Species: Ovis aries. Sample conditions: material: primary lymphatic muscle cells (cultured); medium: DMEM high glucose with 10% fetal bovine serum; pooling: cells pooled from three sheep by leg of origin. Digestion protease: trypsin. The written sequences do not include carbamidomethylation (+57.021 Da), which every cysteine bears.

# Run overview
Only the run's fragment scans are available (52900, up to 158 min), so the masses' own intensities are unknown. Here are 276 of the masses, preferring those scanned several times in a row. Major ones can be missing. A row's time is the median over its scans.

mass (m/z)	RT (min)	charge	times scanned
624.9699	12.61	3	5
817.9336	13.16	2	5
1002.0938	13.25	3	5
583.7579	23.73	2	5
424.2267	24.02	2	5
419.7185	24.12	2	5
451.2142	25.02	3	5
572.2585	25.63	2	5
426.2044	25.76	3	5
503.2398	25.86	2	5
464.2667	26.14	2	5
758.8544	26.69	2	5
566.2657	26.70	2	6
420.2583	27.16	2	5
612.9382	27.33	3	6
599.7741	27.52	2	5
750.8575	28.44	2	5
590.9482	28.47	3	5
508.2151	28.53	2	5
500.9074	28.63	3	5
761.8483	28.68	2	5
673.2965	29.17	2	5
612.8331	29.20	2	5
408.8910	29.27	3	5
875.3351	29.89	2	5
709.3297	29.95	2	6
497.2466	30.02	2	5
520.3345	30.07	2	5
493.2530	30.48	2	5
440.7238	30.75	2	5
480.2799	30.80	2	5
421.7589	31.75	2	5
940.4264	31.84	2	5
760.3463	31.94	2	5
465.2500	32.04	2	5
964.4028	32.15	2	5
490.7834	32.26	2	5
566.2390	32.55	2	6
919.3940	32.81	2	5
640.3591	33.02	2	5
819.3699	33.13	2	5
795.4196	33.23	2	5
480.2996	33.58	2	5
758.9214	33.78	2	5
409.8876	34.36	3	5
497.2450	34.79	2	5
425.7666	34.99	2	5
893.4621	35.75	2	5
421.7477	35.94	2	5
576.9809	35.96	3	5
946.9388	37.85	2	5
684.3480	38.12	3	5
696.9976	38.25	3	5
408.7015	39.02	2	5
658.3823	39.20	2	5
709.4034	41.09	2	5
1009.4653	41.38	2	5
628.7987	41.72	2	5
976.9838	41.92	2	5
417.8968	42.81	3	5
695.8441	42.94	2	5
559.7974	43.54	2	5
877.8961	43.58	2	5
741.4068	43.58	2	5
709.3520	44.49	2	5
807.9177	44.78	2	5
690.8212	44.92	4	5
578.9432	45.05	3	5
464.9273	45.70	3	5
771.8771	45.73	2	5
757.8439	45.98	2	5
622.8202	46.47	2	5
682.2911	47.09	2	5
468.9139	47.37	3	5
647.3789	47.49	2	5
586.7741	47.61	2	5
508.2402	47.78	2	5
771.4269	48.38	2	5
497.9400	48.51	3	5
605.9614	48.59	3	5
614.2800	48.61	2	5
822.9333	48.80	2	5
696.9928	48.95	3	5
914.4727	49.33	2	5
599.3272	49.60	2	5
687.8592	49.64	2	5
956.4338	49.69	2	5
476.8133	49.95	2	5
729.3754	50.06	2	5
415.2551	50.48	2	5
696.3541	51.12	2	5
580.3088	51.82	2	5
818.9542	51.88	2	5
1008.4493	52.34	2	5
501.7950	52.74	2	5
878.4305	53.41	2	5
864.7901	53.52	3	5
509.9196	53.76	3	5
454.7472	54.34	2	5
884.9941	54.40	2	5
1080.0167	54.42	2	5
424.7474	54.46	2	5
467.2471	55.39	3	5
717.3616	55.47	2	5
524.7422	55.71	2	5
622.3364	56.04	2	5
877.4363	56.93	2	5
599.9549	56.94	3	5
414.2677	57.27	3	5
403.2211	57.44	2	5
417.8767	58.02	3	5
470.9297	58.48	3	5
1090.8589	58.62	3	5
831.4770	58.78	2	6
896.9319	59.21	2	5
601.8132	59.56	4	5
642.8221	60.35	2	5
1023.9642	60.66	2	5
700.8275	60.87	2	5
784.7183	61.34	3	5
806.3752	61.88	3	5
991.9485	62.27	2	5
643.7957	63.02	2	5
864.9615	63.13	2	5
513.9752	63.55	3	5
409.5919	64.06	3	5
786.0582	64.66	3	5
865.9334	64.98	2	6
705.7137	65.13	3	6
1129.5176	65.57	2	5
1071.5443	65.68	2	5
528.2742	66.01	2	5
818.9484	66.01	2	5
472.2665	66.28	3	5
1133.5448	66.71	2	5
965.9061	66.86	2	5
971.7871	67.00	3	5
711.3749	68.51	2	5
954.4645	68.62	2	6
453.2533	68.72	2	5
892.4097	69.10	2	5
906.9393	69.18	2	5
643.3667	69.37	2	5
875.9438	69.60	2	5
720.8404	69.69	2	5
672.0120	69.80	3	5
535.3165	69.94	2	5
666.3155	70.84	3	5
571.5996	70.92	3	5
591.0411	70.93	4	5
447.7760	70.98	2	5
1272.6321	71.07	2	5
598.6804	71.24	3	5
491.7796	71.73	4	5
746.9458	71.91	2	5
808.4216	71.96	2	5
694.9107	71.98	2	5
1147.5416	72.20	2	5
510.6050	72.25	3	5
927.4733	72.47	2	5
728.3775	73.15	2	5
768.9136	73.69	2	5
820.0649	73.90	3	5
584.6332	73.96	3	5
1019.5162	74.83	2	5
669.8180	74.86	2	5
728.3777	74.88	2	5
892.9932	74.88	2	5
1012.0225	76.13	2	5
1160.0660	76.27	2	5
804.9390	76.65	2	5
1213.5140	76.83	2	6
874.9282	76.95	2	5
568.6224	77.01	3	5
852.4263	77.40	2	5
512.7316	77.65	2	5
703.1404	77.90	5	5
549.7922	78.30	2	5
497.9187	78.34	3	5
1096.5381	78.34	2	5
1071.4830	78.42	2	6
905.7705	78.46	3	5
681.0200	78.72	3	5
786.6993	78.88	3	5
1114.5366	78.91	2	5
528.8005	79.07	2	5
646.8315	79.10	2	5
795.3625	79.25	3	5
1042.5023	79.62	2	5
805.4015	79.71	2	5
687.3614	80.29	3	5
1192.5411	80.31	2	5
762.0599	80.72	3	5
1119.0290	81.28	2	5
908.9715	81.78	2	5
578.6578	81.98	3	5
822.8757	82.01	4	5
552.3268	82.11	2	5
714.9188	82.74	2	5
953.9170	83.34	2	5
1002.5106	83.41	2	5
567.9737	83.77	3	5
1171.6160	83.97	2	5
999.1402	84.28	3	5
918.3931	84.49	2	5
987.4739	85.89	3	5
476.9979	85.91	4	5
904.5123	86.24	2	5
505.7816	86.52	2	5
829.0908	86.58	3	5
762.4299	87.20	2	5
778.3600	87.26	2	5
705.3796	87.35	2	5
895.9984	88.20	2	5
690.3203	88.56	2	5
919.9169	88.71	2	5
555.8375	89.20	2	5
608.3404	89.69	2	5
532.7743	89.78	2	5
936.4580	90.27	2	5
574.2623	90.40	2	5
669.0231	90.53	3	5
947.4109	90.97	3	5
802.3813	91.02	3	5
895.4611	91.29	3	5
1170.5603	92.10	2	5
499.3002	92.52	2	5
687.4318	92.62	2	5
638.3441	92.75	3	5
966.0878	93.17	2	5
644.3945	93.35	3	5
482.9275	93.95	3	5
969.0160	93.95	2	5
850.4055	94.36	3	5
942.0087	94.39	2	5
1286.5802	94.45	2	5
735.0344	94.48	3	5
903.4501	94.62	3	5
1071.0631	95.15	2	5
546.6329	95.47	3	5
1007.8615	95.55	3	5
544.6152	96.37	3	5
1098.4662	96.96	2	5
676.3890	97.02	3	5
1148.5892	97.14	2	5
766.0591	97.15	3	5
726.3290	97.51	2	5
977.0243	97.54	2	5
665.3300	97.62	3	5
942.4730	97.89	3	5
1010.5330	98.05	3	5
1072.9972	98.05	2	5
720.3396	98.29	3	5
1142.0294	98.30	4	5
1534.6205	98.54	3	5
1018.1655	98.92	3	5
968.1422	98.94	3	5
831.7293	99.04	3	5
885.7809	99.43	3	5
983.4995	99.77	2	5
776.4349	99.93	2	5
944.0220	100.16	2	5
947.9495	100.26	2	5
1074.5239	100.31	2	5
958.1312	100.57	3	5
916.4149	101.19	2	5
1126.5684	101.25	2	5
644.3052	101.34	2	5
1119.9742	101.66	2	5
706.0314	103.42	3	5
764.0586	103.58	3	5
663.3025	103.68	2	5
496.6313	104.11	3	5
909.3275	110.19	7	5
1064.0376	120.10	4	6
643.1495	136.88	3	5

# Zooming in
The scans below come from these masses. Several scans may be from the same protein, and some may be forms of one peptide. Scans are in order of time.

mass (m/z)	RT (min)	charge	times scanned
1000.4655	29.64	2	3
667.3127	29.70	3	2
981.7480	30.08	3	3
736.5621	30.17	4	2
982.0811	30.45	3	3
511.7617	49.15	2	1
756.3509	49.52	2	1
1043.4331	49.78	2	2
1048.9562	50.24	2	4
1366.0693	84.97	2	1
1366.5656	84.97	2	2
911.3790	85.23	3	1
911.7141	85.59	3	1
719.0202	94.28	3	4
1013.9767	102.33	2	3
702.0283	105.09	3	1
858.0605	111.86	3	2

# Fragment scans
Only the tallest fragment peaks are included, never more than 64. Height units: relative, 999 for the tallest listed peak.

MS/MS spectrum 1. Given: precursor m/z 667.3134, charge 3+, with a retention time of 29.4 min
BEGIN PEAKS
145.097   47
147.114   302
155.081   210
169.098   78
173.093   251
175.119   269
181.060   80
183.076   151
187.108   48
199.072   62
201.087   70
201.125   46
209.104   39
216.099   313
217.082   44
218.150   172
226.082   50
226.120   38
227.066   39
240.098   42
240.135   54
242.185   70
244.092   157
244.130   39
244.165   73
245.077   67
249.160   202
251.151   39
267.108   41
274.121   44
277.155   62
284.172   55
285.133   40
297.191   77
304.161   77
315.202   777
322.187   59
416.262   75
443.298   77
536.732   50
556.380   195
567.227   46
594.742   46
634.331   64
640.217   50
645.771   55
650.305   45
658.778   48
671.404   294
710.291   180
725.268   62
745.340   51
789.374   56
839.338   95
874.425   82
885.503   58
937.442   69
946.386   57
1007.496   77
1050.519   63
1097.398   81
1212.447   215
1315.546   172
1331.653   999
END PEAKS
Peaks accounted for: y3 = 315.202, y1 = 147.114, y6 = 671.404, a2 = 173.093, b10-H2O = 1212.447, y5 = 556.380, b6-H2O = 710.291, y2 = 218.150, b2-H2O = 183.076, b7-H2O = 839.338, y3-H2O = 297.191, y4 = 443.298, b2 = 201.087, y8 = 885.503, y2-NH3 = 201.125
Peptide: EAENFHEEEDVDIKPAK
Certainty: almost certain

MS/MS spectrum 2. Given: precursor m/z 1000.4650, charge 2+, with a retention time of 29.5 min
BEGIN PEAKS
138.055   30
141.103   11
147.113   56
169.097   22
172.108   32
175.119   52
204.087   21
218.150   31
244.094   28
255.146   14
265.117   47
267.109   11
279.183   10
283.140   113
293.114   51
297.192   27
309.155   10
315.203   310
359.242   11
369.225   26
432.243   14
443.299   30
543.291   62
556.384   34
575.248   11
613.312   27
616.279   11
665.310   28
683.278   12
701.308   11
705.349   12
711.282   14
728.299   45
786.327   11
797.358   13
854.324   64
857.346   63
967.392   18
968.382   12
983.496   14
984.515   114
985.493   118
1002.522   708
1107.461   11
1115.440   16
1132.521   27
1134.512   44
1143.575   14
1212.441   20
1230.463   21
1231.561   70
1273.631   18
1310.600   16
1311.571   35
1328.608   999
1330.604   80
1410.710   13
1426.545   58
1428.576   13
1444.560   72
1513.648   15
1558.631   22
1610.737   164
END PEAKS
Same neutral mass as scan 1, at another charge and at about the same time. Shared peaks include scan 1's y1, y2, y3, y4 and y5.
Peaks accounted for: y3 = 315.203, b12 = 1444.560, b7 = 857.346, b12-H2O = 1426.545, y1 = 147.113, b6 = 728.299, y5 = 556.384, y2 = 218.150, y4 = 443.299, y3-H2O = 297.192, b10 = 1230.463, b10-H2O = 1212.441, b9 = 1115.440, y10 = 1143.575, b6-NH3 = 711.282, y12++ = 705.349, b8-H2O = 968.382
Peptide: EAENFHEEEDVDIKPAK
Certainty: almost certain

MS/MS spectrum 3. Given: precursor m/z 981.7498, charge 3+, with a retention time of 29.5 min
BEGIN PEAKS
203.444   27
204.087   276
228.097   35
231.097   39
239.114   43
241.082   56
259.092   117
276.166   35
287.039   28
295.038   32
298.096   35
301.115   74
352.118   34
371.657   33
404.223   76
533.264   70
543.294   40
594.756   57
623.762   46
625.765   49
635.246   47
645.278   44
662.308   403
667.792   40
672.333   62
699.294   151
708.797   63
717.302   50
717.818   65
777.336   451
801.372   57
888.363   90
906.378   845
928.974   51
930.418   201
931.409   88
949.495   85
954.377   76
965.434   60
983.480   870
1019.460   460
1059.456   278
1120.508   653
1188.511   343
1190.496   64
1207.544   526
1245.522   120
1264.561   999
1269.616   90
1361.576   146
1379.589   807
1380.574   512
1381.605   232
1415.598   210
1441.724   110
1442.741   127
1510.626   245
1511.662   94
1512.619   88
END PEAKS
Peaks accounted for: y11 = 1264.561, y7 = 906.378, y12 = 1379.589, y9 = 1120.508, y10 = 1207.544, y8 = 1019.460, y6 = 777.336, y5 = 662.308, b9 = 1188.511, b8 = 1059.456, y13 = 1510.626, b12-H2O = 1415.598, b7 = 930.418, y12-H2O = 1361.576, b10 = 1245.522, int. EE = 259.092, y7-H2O = 888.363, y3 = 404.223, b17-NH3++ = 954.377, y4 = 533.264, b12-NH3++ = 708.797, b5 = 672.333, b6 = 801.372, b9++ = 594.756, int. EE-H2O = 241.082, b12++ = 717.302, y5-NH3 = 645.278, b4 = 543.294, int. EE-CO = 231.097, y2 = 276.166
Peptide: KREEEEEEEGSTMN(deam)GSTIEDEEQTR
Certainty: highly likely

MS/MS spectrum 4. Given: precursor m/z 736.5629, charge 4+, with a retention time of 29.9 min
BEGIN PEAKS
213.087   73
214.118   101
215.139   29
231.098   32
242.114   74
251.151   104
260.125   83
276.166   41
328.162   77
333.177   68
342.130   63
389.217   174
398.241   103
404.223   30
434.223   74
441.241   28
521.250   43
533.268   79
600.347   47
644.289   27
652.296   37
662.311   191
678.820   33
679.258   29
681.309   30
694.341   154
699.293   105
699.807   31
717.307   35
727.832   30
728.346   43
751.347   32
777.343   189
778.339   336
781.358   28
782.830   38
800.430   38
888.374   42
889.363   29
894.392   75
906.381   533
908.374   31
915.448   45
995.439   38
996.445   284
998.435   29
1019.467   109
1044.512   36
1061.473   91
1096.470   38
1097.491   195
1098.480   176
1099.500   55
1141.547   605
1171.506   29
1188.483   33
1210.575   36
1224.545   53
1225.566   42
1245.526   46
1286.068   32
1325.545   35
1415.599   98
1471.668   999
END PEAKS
Same neutral mass as scan 3, in a different charge state and at about the same time. The peaks in common include scan 3's b12++, y2, y3, y4, y5, y6, y7 and y8.
Peaks accounted for: y7 = 906.381, y5 = 662.311, y6 = 777.343, y8 = 1019.467, b12-H2O = 1415.599, y4 = 533.268, b10 = 1245.526, y7-H2O = 888.374, y2 = 276.166, b13++ = 782.830, b23-H2O++ = 1325.545, b12++ = 717.307, y3 = 404.223, y7-NH3 = 889.363
Peptide: KREEEEEEEGSTMN(deam)GSTIEDEEQTR
Certainty: highly likely
Alternatives: KREEEEEEEGSTMNGSTIEDEEQTR selected as M+1 (less likely)
A deamidated peptide is hard to tell from a heavier isotope of the unmodified one.

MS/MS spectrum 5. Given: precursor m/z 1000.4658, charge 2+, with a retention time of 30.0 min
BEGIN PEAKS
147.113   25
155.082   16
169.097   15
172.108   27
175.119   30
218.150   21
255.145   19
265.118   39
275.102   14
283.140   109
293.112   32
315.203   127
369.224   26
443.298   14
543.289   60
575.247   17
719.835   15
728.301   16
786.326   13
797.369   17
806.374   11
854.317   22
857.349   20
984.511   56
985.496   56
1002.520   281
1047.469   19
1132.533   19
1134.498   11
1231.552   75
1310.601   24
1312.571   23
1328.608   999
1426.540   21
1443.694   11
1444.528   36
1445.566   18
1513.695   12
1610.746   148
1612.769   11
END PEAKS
The same neutral mass as scan 1, in a different charge state. The peaks in common include that scan's y1, y2, y3 and y4.
Peaks accounted for: y3 = 315.203, y1 = 147.113, b12-H2O = 1426.540, y2 = 218.150, b7 = 857.349, b6 = 728.301, y4 = 443.298
Peptide: EAENFHEEEDVDIKPAK
Certainty: highly likely

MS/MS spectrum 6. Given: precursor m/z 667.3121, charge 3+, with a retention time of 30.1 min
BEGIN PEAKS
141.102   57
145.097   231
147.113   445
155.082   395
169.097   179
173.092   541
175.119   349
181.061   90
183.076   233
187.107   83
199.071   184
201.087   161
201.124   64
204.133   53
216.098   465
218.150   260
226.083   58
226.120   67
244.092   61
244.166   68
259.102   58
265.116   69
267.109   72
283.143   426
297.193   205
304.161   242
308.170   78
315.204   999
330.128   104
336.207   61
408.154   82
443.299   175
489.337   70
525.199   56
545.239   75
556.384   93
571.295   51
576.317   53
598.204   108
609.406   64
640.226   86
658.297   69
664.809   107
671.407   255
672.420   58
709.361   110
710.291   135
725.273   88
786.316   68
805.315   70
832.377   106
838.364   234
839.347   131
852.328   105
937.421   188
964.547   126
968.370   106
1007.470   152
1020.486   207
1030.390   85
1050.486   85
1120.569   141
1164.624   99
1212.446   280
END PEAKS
The same neutral mass as scan 2, at another charge. Recurring here: that scan's y1, y2, y3, y4 and y5.
Peaks accounted for: y3 = 315.204, a2 = 173.092, y1 = 147.113, b10-H2O = 1212.446, y2 = 218.150, y6 = 671.407, b2-H2O = 183.076, y3-H2O = 297.193, y4 = 443.299, b2 = 201.087, b6-H2O = 710.291, b8-H2O = 968.370, b3 = 330.128, y5 = 556.384, y2-NH3 = 201.124, y6++ = 336.207
Peptide: EAENFHEEEDVDIKPAK
Certainty: almost certain

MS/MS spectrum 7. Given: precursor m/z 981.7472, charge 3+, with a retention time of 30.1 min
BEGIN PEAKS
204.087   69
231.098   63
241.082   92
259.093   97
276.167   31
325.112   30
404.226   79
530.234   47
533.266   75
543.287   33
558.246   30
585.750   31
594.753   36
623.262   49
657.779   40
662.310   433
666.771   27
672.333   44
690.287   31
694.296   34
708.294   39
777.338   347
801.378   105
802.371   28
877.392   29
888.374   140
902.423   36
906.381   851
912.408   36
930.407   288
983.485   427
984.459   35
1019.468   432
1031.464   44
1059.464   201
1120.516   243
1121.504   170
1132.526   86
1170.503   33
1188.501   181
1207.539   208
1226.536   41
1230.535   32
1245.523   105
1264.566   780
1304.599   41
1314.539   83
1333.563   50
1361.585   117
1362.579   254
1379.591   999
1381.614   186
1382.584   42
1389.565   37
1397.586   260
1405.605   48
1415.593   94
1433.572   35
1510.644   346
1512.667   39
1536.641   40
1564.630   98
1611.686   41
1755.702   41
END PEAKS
The same neutral mass as scan 4, at another charge and at about the same time. The peaks in common include scan 4's b10, y2, y3, y4, y5, y6, y7 and y8.
Peaks accounted for: y12 = 1379.591, y7 = 906.381, y11 = 1264.566, y5 = 662.310, y8 = 1019.468, y6 = 777.338, y13 = 1510.644, b7 = 930.407, y12-NH3 = 1362.579, y9 = 1120.516, y10 = 1207.539, b8 = 1059.464, b9 = 1188.501, y7-H2O = 888.374, y12-H2O = 1361.585, b10 = 1245.523, b6 = 801.378, b13 = 1564.630, int. EE = 259.093, b12-H2O = 1415.593, int. EE-H2O = 241.082, b11-H2O = 1314.539, y3 = 404.226, y4 = 533.266, int. EE-CO = 231.098, b10++ = 623.262, b8++ = 530.234, a8 = 1031.464, b5 = 672.333, y14 = 1611.686, y16 = 1755.702, a13 = 1536.641, b11-H2O++ = 657.779, b12-H2O++ = 708.294, a7 = 902.423, b7-H2O = 912.408, b9++ = 594.753, b4 = 543.287, b9-H2O = 1170.503, y2 = 276.167, b9-H2O++ = 585.750, y12++ = 690.287, b11++ = 666.771
Peptide: KREEEEEEEGSTMN(deam)GSTIEDEEQTR
Certainty: almost certain

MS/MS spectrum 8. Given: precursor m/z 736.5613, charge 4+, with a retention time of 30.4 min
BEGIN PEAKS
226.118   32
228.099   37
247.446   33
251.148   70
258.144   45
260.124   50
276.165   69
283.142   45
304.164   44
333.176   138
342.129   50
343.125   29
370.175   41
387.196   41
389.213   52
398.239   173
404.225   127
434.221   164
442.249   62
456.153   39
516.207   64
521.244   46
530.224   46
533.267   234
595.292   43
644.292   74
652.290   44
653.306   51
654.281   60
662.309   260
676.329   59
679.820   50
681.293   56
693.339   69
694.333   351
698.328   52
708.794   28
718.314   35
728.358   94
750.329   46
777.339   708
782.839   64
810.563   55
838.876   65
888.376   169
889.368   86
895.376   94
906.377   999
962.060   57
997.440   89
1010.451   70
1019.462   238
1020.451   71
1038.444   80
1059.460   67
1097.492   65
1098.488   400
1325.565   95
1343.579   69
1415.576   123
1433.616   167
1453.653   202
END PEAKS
Same neutral mass as scan 7, at another charge and at about the same time. The peaks in common include that scan's b8++, y2, y3, y4, y5, y6, y7 and y8.
Peaks accounted for: y7 = 906.377, y6 = 777.339, y5 = 662.309, y8 = 1019.462, y4 = 533.267, y7-H2O = 888.376, b12 = 1433.616, y3 = 404.225, b12-H2O = 1415.576, y5-H2O = 644.292, y2 = 276.165, b8 = 1059.460, y12-H2O++ = 681.293, b8++ = 530.224, y3-NH3 = 387.196, b12-NH3++ = 708.794
Peptide: KREEEEEEEGSTMN(deam)GSTIEDEEQTR
Certainty: highly likely

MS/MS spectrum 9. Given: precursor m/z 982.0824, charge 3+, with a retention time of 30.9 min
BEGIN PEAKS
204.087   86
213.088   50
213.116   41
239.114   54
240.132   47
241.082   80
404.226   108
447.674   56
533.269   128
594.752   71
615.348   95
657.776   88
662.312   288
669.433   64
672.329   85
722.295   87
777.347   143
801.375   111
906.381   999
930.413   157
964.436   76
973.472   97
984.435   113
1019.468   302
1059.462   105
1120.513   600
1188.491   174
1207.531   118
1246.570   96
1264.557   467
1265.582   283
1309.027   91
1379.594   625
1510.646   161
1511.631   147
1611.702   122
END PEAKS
Peaks accounted for: y7 = 906.381, y12 = 1379.594, y9 = 1120.513, y11 = 1264.557, y8 = 1019.468, y5 = 662.312, b9 = 1188.491, y13 = 1510.646, b7 = 930.413, y6 = 777.347, y4 = 533.269, y14 = 1611.702, y10 = 1207.531, b6 = 801.375, y3 = 404.226, b8 = 1059.462, y11-H2O = 1246.570, b11-H2O++ = 657.776, b5 = 672.329, b9++ = 594.752
Peptide: KREEEEEEEGSTMN(deam)GSTIEDEEQTR selected as M+1
Certainty: highly likely

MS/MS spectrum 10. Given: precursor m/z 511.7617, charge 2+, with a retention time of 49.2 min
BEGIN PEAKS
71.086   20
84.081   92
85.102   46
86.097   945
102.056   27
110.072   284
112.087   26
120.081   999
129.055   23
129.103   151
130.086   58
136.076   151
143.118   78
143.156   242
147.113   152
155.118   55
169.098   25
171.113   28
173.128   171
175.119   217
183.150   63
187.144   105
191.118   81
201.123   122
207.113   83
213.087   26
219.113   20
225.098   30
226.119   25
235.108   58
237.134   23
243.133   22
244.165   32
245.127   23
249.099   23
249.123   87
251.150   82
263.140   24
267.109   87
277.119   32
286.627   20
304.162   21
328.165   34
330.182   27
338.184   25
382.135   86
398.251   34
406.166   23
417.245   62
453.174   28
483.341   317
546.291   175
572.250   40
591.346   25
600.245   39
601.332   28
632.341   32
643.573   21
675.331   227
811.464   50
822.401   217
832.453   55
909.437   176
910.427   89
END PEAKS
Peaks accounted for: immonium F = 120.081, immonium L/I = 86.097, y5 = 675.331, y1 = 175.119, y6 = 822.401, y7 = 909.437, y4 = 546.291, a2 = 173.128, b2 = 201.123, int. FE-CO = 249.123, int. SF-CO = 207.113, y3 = 417.245, int. SF = 235.108, int. FE = 277.119, b3-H2O = 330.182, immonium E = 102.056, immonium R-NH3 = 112.087, int. EI = 243.133, y2 = 304.162
Peptide: LSFEEIER
Certainty: almost certain

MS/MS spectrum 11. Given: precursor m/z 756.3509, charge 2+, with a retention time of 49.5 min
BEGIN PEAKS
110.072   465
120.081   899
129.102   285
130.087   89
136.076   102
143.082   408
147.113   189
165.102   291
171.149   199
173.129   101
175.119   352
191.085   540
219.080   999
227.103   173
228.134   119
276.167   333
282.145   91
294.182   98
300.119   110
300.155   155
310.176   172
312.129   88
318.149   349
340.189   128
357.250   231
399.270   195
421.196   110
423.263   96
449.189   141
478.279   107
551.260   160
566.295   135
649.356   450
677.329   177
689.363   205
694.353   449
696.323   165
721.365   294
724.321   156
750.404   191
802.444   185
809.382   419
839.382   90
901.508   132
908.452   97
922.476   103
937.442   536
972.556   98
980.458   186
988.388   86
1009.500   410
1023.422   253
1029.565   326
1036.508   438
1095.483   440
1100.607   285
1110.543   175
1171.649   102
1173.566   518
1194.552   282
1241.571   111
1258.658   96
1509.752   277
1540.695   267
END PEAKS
Peaks accounted for: b2 = 219.080, a2 = 191.085, y5 = 649.356, y9 = 1095.483, b3 = 318.149, y1-H2O = 129.102, y10 = 1194.552, y6 = 750.404, y1 = 147.113, y8 = 980.458, y2 = 310.176, int. PEI = 340.189, immonium Y = 136.076, y3 = 423.263, y1-NH3 = 130.087
Peptide: SMVVDDDTPEIYK
Certainty: almost certain

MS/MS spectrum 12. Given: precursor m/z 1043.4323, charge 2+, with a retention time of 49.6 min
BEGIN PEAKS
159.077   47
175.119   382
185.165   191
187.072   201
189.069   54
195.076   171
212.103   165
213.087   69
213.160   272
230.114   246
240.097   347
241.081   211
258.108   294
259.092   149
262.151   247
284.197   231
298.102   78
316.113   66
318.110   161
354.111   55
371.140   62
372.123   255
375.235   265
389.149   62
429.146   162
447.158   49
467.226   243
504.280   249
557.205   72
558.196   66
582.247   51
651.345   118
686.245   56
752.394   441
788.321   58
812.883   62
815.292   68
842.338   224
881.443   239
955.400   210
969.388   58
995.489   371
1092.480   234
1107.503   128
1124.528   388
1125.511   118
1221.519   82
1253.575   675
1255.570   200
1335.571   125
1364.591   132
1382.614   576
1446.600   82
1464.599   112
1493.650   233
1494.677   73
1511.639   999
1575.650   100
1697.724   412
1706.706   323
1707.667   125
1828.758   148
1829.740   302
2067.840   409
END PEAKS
Peaks accounted for: y12 = 1511.639, y10 = 1253.575, y11 = 1382.614, y6 = 752.394, y14 = 1697.724, y9 = 1124.528, y1 = 175.119, y8 = 995.489, b2-H2O = 240.097, b2 = 258.108, y3 = 375.235, b3-NH3 = 372.123, y4 = 504.280, y2 = 262.151, a2 = 230.114, y7 = 881.443, y12-H2O = 1493.650, b2-NH3 = 241.081, int. GE = 187.072, b4-NH3 = 429.146, int. EMG = 318.110, int. EE = 259.092, y15 = 1828.758, y11-H2O = 1364.591, y9-NH3 = 1107.503, y5 = 651.345, int. GEE-H2O = 298.102, b5-H2O = 557.205, b7-H2O = 815.292, int. GEE = 316.113, b5-NH3 = 558.196, b3-H2O = 371.140, b3 = 389.149, b6-H2O = 686.245, int. MG = 189.069, int. EMGE = 447.158, int. GE-CO = 159.077
Peptide: QEMGEEEEENETFELSR
Certainty: almost certain

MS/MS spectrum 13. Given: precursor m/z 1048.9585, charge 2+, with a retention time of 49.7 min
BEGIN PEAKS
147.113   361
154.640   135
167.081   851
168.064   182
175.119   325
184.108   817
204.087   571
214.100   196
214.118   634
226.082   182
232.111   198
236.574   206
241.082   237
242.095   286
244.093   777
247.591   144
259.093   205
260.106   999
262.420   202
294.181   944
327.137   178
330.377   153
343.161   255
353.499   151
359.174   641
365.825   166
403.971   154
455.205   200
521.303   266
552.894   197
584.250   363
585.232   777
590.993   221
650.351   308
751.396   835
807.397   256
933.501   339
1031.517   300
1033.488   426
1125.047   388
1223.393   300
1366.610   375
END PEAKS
Peaks accounted for: b2 = 260.106, y2 = 294.181, y6 = 751.396, b5-NH3 = 585.232, int. NE = 244.093, b3 = 359.174, int. VN = 214.118, y11 = 1366.610, b5-H2O = 584.250, y1 = 147.113, y5 = 650.351, b2-H2O = 242.095, y4 = 521.303, int. VNE = 343.161, int. EE-H2O = 241.082, int. EE = 259.093, b4-H2O = 455.205, a2 = 232.111, int. NE-H2O = 226.082
Peptide: QMVNEEEENQDTENIFK
Certainty: almost certain

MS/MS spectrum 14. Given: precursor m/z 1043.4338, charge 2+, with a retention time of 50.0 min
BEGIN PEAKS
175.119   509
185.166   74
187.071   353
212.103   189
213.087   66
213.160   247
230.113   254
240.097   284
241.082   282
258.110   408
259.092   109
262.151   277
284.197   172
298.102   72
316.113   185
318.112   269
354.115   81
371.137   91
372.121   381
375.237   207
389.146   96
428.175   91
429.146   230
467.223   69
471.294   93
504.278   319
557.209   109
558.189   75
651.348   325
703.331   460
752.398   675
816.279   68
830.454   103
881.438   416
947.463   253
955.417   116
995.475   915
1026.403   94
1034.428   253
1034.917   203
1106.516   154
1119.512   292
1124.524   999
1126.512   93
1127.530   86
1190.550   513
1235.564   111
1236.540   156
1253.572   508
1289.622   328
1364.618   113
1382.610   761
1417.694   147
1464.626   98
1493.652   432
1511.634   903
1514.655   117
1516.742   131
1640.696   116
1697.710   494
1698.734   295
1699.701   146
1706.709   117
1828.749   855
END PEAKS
The same precursor as scan 12 and at about the same time. The peaks in common include scan 12's y7, y8, y9, y10, y11, y12, y14 and y15.
Peaks accounted for: y9 = 1124.524, y8 = 995.475, y12 = 1511.634, y15 = 1828.749, y11 = 1382.610, y6 = 752.398, y1 = 175.119, y10 = 1253.572, y14 = 1697.710, y12-H2O = 1493.652, y7 = 881.438, b2 = 258.110, b3-NH3 = 372.121, int. GE = 187.071, y5 = 651.348, y4 = 504.278, b2-H2O = 240.097, b2-NH3 = 241.082, y2 = 262.151, int. EMG = 318.112, a2 = 230.113, parent-H2O++ = 1034.428, b4-NH3 = 429.146, y3 = 375.237, parent-NH3++ = 1034.917, int. GEE = 316.113, y10-NH3 = 1236.540, y9-H2O = 1106.516, y13 = 1640.696, y11-H2O = 1364.618, y10-H2O = 1235.564, int. EE = 259.092, b5-H2O = 557.209, b3 = 389.146, b3-H2O = 371.137, b5-NH3 = 558.189, int. GEE-H2O = 298.102, b7-NH3 = 816.279
Peptide: QEMGEEEEENETFELSR
Certainty: almost certain

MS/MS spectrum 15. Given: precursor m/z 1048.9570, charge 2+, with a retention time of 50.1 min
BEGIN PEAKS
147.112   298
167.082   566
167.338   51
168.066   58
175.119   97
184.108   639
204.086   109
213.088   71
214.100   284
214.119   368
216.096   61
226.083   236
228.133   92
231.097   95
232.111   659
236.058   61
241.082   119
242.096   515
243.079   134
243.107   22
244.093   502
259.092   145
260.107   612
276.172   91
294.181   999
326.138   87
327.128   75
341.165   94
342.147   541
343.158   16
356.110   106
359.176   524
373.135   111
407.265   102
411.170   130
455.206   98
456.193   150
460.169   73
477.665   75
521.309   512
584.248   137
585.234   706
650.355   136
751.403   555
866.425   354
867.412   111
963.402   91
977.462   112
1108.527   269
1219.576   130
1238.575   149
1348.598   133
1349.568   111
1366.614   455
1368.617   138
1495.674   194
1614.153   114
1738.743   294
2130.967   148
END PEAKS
The same precursor as scan 13 and at about the same time. Shared peaks include scan 13's b2, b3, y1, y2, y4, y5, y6 and y11.
Peaks accounted for: y2 = 294.181, b5-NH3 = 585.234, a2 = 232.111, b2 = 260.107, y6 = 751.403, b3-NH3 = 342.147, b3 = 359.176, b2-H2O = 242.096, y4 = 521.309, int. NE = 244.093, y11 = 1366.614, int. VN = 214.119, y7 = 866.425, y1 = 147.112, y14 = 1738.743, y9 = 1108.527, int. NE-H2O = 226.083, b4-NH3 = 456.193, int. EE = 259.092, b5-H2O = 584.248, y5 = 650.355, b2-NH3 = 243.079, y11-H2O = 1348.598, int. EE-H2O = 241.082, y8-NH3 = 977.462, int. NEE = 373.135, y3 = 407.265, b4-H2O = 455.206, int. TE = 231.097, b3-H2O = 341.165, int. NI = 228.133, y2-H2O = 276.172, int. DTEN = 460.169, int. TE-H2O = 213.088, int. NE-CO = 216.096, int. NQ = 243.107
Peptide: QMVNEEEENQDTENIFK
Certainty: almost certain

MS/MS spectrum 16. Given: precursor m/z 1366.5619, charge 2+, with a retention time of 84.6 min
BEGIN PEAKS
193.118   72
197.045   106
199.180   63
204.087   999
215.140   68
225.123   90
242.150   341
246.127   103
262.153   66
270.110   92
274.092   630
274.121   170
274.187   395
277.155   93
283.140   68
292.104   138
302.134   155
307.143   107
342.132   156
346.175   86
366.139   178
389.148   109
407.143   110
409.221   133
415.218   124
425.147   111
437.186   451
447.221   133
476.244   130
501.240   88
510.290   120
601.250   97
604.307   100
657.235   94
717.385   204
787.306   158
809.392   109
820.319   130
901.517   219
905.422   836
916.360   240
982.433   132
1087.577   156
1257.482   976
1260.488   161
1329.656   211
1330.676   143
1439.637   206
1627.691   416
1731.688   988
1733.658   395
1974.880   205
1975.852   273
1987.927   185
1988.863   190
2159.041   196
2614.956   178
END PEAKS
Peaks accounted for: y14 = 1731.688, y10 = 1257.482, int. YCL = 437.186, y7 = 916.360, y6 = 787.306, int. PED = 342.132, b8-H2O = 982.433, int. TYC = 425.147, y2 = 307.143, y4 = 601.250, int. PEDEGE = 657.235, b3-H2O = 270.110, int. TFP = 346.175
Peptide: GETYCLYLPETFPEDEGEYMCK selected as M+1
Certainty: highly likely

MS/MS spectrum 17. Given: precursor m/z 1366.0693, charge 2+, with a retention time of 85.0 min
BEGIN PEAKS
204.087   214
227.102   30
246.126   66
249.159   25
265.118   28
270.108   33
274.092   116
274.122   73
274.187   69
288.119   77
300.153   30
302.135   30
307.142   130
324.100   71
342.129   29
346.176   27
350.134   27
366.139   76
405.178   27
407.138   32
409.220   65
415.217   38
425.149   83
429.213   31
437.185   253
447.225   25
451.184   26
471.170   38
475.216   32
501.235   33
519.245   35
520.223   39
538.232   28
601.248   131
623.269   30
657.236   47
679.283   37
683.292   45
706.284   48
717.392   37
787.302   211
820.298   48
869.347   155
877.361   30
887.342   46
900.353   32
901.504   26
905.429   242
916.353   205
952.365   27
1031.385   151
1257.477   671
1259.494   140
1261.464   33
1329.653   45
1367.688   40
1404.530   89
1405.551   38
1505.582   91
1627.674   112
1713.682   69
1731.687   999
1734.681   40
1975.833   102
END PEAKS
Peaks accounted for: y14 = 1731.687, y10 = 1257.477, int. YCL = 437.185, y6 = 787.302, y7 = 916.353, b7-H2O = 869.347, y8 = 1031.385, y4 = 601.248, y2 = 307.142, y12 = 1505.582, y11 = 1404.530, int. TYC = 425.149, b3 = 288.119, int. CL = 274.122, int. YC = 324.100, y14-H2O = 1713.682, int. CL-CO = 246.126, b6-H2O = 706.284, int. PEDEGE = 657.236, int. PEDE = 471.170, b3-H2O = 270.108, int. PETF = 475.216, int. TYC-H2O = 407.138, int. PE = 227.102, int. PED = 342.129, int. TYCL = 538.232, int. TY = 265.118, int. GEY = 350.134, int. TFP = 346.176, b4 = 451.184
Peptide: GETYCLYLPETFPEDEGEYMCK
Certainty: almost certain

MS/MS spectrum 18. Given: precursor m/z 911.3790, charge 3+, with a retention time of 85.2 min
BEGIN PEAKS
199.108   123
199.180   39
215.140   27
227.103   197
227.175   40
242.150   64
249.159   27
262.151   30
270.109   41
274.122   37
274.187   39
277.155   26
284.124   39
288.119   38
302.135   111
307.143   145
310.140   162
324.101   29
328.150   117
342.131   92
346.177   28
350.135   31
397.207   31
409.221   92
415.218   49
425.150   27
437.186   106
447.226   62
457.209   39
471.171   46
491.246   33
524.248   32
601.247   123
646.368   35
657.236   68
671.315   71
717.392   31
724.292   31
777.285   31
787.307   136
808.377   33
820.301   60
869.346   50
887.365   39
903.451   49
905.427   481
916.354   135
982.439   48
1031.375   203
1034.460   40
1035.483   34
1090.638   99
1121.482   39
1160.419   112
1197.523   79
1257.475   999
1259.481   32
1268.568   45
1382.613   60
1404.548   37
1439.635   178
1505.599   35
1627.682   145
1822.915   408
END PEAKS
Peaks accounted for: y10 = 1257.475, y8 = 1031.375, int. PET-H2O = 310.140, y2 = 307.143, y6 = 787.307, y7 = 916.354, y4 = 601.247, int. PET = 328.150, y9 = 1160.419, int. YCL = 437.186, int. PED = 342.131, int. PEDEGE = 657.236, b7-H2O = 869.346, b8-H2O = 982.439, int. PEDE = 471.171, b3-H2O = 270.109, b7 = 887.365, b3 = 288.119, y11 = 1404.548, y12 = 1505.599, b6 = 724.292, int. GEY = 350.135, int. TFP = 346.177, int. TYC = 425.150
Peptide: GETYCLYLPETFPEDEGEYMCK selected as M+1
Certainty: almost certain

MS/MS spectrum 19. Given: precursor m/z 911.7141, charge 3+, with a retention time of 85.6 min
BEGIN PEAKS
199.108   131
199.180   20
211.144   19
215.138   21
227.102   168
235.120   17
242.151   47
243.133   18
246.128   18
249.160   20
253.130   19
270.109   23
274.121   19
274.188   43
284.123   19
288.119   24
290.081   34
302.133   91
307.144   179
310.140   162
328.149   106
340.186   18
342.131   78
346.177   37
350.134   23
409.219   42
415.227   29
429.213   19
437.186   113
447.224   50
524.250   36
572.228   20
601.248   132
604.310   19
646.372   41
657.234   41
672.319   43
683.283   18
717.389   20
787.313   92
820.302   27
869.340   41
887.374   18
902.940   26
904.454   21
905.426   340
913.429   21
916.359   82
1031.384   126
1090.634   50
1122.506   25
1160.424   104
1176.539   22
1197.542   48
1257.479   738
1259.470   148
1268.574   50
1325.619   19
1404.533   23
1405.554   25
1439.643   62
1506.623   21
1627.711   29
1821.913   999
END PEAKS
Peaks accounted for: y10 = 1257.479, y2 = 307.144, int. PET-H2O = 310.140, y4 = 601.248, y8 = 1031.384, int. YCL = 437.186, int. PET = 328.149, y9 = 1160.424, y6 = 787.313, y7 = 916.359, int. PED = 342.131, int. PEDEGE = 657.234, int. TFP = 346.177, b3 = 288.119, int. GEY = 350.134, y11 = 1404.533, b3-H2O = 270.109, int. LPE = 340.186
Peptide: GETYCLYLPETFPEDEGEYMCK selected as M+2
Certainty: highly likely

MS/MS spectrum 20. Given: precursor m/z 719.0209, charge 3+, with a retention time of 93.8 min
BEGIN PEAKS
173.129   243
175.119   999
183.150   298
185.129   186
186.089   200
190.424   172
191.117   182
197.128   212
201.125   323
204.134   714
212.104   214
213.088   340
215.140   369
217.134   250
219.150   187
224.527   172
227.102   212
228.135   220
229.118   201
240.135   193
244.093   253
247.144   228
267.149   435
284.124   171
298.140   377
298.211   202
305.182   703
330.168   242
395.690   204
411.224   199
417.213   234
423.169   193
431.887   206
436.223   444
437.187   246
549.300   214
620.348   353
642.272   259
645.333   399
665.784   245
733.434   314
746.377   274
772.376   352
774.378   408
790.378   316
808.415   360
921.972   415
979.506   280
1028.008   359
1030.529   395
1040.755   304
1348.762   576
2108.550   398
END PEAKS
Peaks accounted for: y2 = 204.134, y3 = 305.182, y4 = 436.223, b3-NH3 = 298.140, y6 = 620.348, b7-H2O = 772.376, b7 = 790.378, y7 = 733.434, y5 = 549.300, b7++ = 395.690, int. LLA = 298.211
Peptide: KADCTITMADSDLLALMTGK
Certainty: highly likely

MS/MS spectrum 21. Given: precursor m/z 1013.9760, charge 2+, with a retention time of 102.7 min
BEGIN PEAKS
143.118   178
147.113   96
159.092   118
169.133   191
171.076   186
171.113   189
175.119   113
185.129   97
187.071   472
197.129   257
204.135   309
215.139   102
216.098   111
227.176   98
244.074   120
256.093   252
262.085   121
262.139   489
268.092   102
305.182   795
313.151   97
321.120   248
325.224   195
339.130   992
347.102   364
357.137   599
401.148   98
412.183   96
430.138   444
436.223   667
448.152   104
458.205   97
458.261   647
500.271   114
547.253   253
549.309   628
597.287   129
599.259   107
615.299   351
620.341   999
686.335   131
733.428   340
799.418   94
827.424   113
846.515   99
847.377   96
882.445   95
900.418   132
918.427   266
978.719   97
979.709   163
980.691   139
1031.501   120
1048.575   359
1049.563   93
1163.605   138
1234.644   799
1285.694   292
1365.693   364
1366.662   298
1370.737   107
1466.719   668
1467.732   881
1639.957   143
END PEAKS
Relative to scan 20, the neutral mass is about 128.10 Da lighter. The peaks in common include scan 20's y2, y3, y4, y5, y6 and y7.
Peaks accounted for: y6 = 620.341, y14 M+1 = 1467.732, y12 = 1234.644, y3 = 305.182, y14 = 1466.719, y4 = 436.223, y5 = 549.309, b2 = 187.071, b4-H2O = 430.138, y13 = 1365.693, b3 = 347.102, y10 = 1048.575, y7 = 733.428, y2 = 204.135, int. TI-H2O = 197.129, y11 = 1163.605, int. CT = 262.085, int. CT-H2O = 244.074, b4 = 448.152, int. TI = 215.139, y8 = 846.515, int. LL = 227.176, int. LA = 185.129, y1 = 147.113
Peptide: ADCTITMADSDLLALMTGK
Certainty: almost certain

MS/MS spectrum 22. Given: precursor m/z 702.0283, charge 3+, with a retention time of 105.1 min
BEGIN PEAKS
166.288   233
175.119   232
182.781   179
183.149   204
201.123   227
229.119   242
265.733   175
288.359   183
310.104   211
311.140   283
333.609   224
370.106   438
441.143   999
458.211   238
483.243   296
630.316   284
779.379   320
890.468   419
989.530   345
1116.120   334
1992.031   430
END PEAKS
Peaks accounted for: y7 = 890.468, y8 = 989.530, y4 = 483.243, y5 = 630.316, y1 = 175.119
Peptide: ETDLLLDDSLVFLFGNHR
Certainty: highly likely

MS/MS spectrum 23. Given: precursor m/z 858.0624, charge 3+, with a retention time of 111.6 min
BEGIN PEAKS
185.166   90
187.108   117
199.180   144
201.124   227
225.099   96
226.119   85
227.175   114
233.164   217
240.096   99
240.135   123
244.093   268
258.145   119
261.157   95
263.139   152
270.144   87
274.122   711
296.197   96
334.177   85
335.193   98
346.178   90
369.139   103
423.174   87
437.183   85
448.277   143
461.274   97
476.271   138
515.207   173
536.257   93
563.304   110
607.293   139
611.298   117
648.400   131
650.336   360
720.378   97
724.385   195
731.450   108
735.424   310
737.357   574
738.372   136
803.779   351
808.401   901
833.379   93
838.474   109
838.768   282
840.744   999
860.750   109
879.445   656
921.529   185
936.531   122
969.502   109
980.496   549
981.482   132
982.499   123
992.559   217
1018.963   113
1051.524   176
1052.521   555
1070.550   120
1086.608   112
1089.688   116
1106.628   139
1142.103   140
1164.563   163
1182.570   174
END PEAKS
Peaks accounted for: b2 = 201.124, y9 = 1182.570, y9-H2O = 1164.563, y2-NH3 = 258.145
Peptide: TVPAMPESETEESENELYMKQK selected as M+2
Certainty: about even

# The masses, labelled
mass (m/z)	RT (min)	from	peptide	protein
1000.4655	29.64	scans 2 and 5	EAENFHEEEDVDIKPAK	NEXN
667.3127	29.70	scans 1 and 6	EAENFHEEEDVDIKPAK	NEXN
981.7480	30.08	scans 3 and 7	KREEEEEEEGSTMN(deam)GSTIEDEEQTR	NEXN
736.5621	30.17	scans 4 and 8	KREEEEEEEGSTMN(deam)GSTIEDEEQTR	NEXN
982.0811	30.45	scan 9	KREEEEEEEGSTMN(deam)GSTIEDEEQTR selected as M+1	NEXN
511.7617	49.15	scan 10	LSFEEIER	NEXN
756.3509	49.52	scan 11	SMVVDDDTPEIYK	NEXN
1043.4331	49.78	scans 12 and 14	QEMGEEEEENETFELSR	NEXN
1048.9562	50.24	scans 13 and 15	QMVNEEEENQDTENIFK	NEXN
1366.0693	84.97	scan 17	GETYCLYLPETFPEDEGEYMCK	NEXN
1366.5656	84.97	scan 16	GETYCLYLPETFPEDEGEYMCK selected as M+1	NEXN
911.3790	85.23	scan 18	GETYCLYLPETFPEDEGEYMCK selected as M+1	NEXN
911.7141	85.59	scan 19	GETYCLYLPETFPEDEGEYMCK selected as M+2	NEXN
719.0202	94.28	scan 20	KADCTITMADSDLLALMTGK	SCP2
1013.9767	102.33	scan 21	ADCTITMADSDLLALMTGK	SCP2
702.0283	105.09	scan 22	ETDLLLDDSLVFLFGNHR	PRDX5
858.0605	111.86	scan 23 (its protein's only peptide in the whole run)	TVPAMPESETEESENELYMKQK selected as M+2 (uncertain)	Mis18-binding protein 1 (A0A835ZPE6), if the peptide is right (rests on one peptide)

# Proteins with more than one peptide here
- Scans 1, 2, 3, 4, 5, 6, 7, 8, 9, 10, 11, 12, 13, 14, 15, 16, 17, 18 and 19: 7 peptides of Nexilin F-actin binding protein (NEXN, A0AC11DZV1). These scans cover residues 287-303, 312-319, 350-362, 413-429, 485-501, 554-578 and 634-655 of its 675 residues.
- Scans 20 and 21: 2 peptides of Sterol carrier protein 2 (SCP2, A0AC11D1M2). These scans cover residues 488-507 of its 543 residues.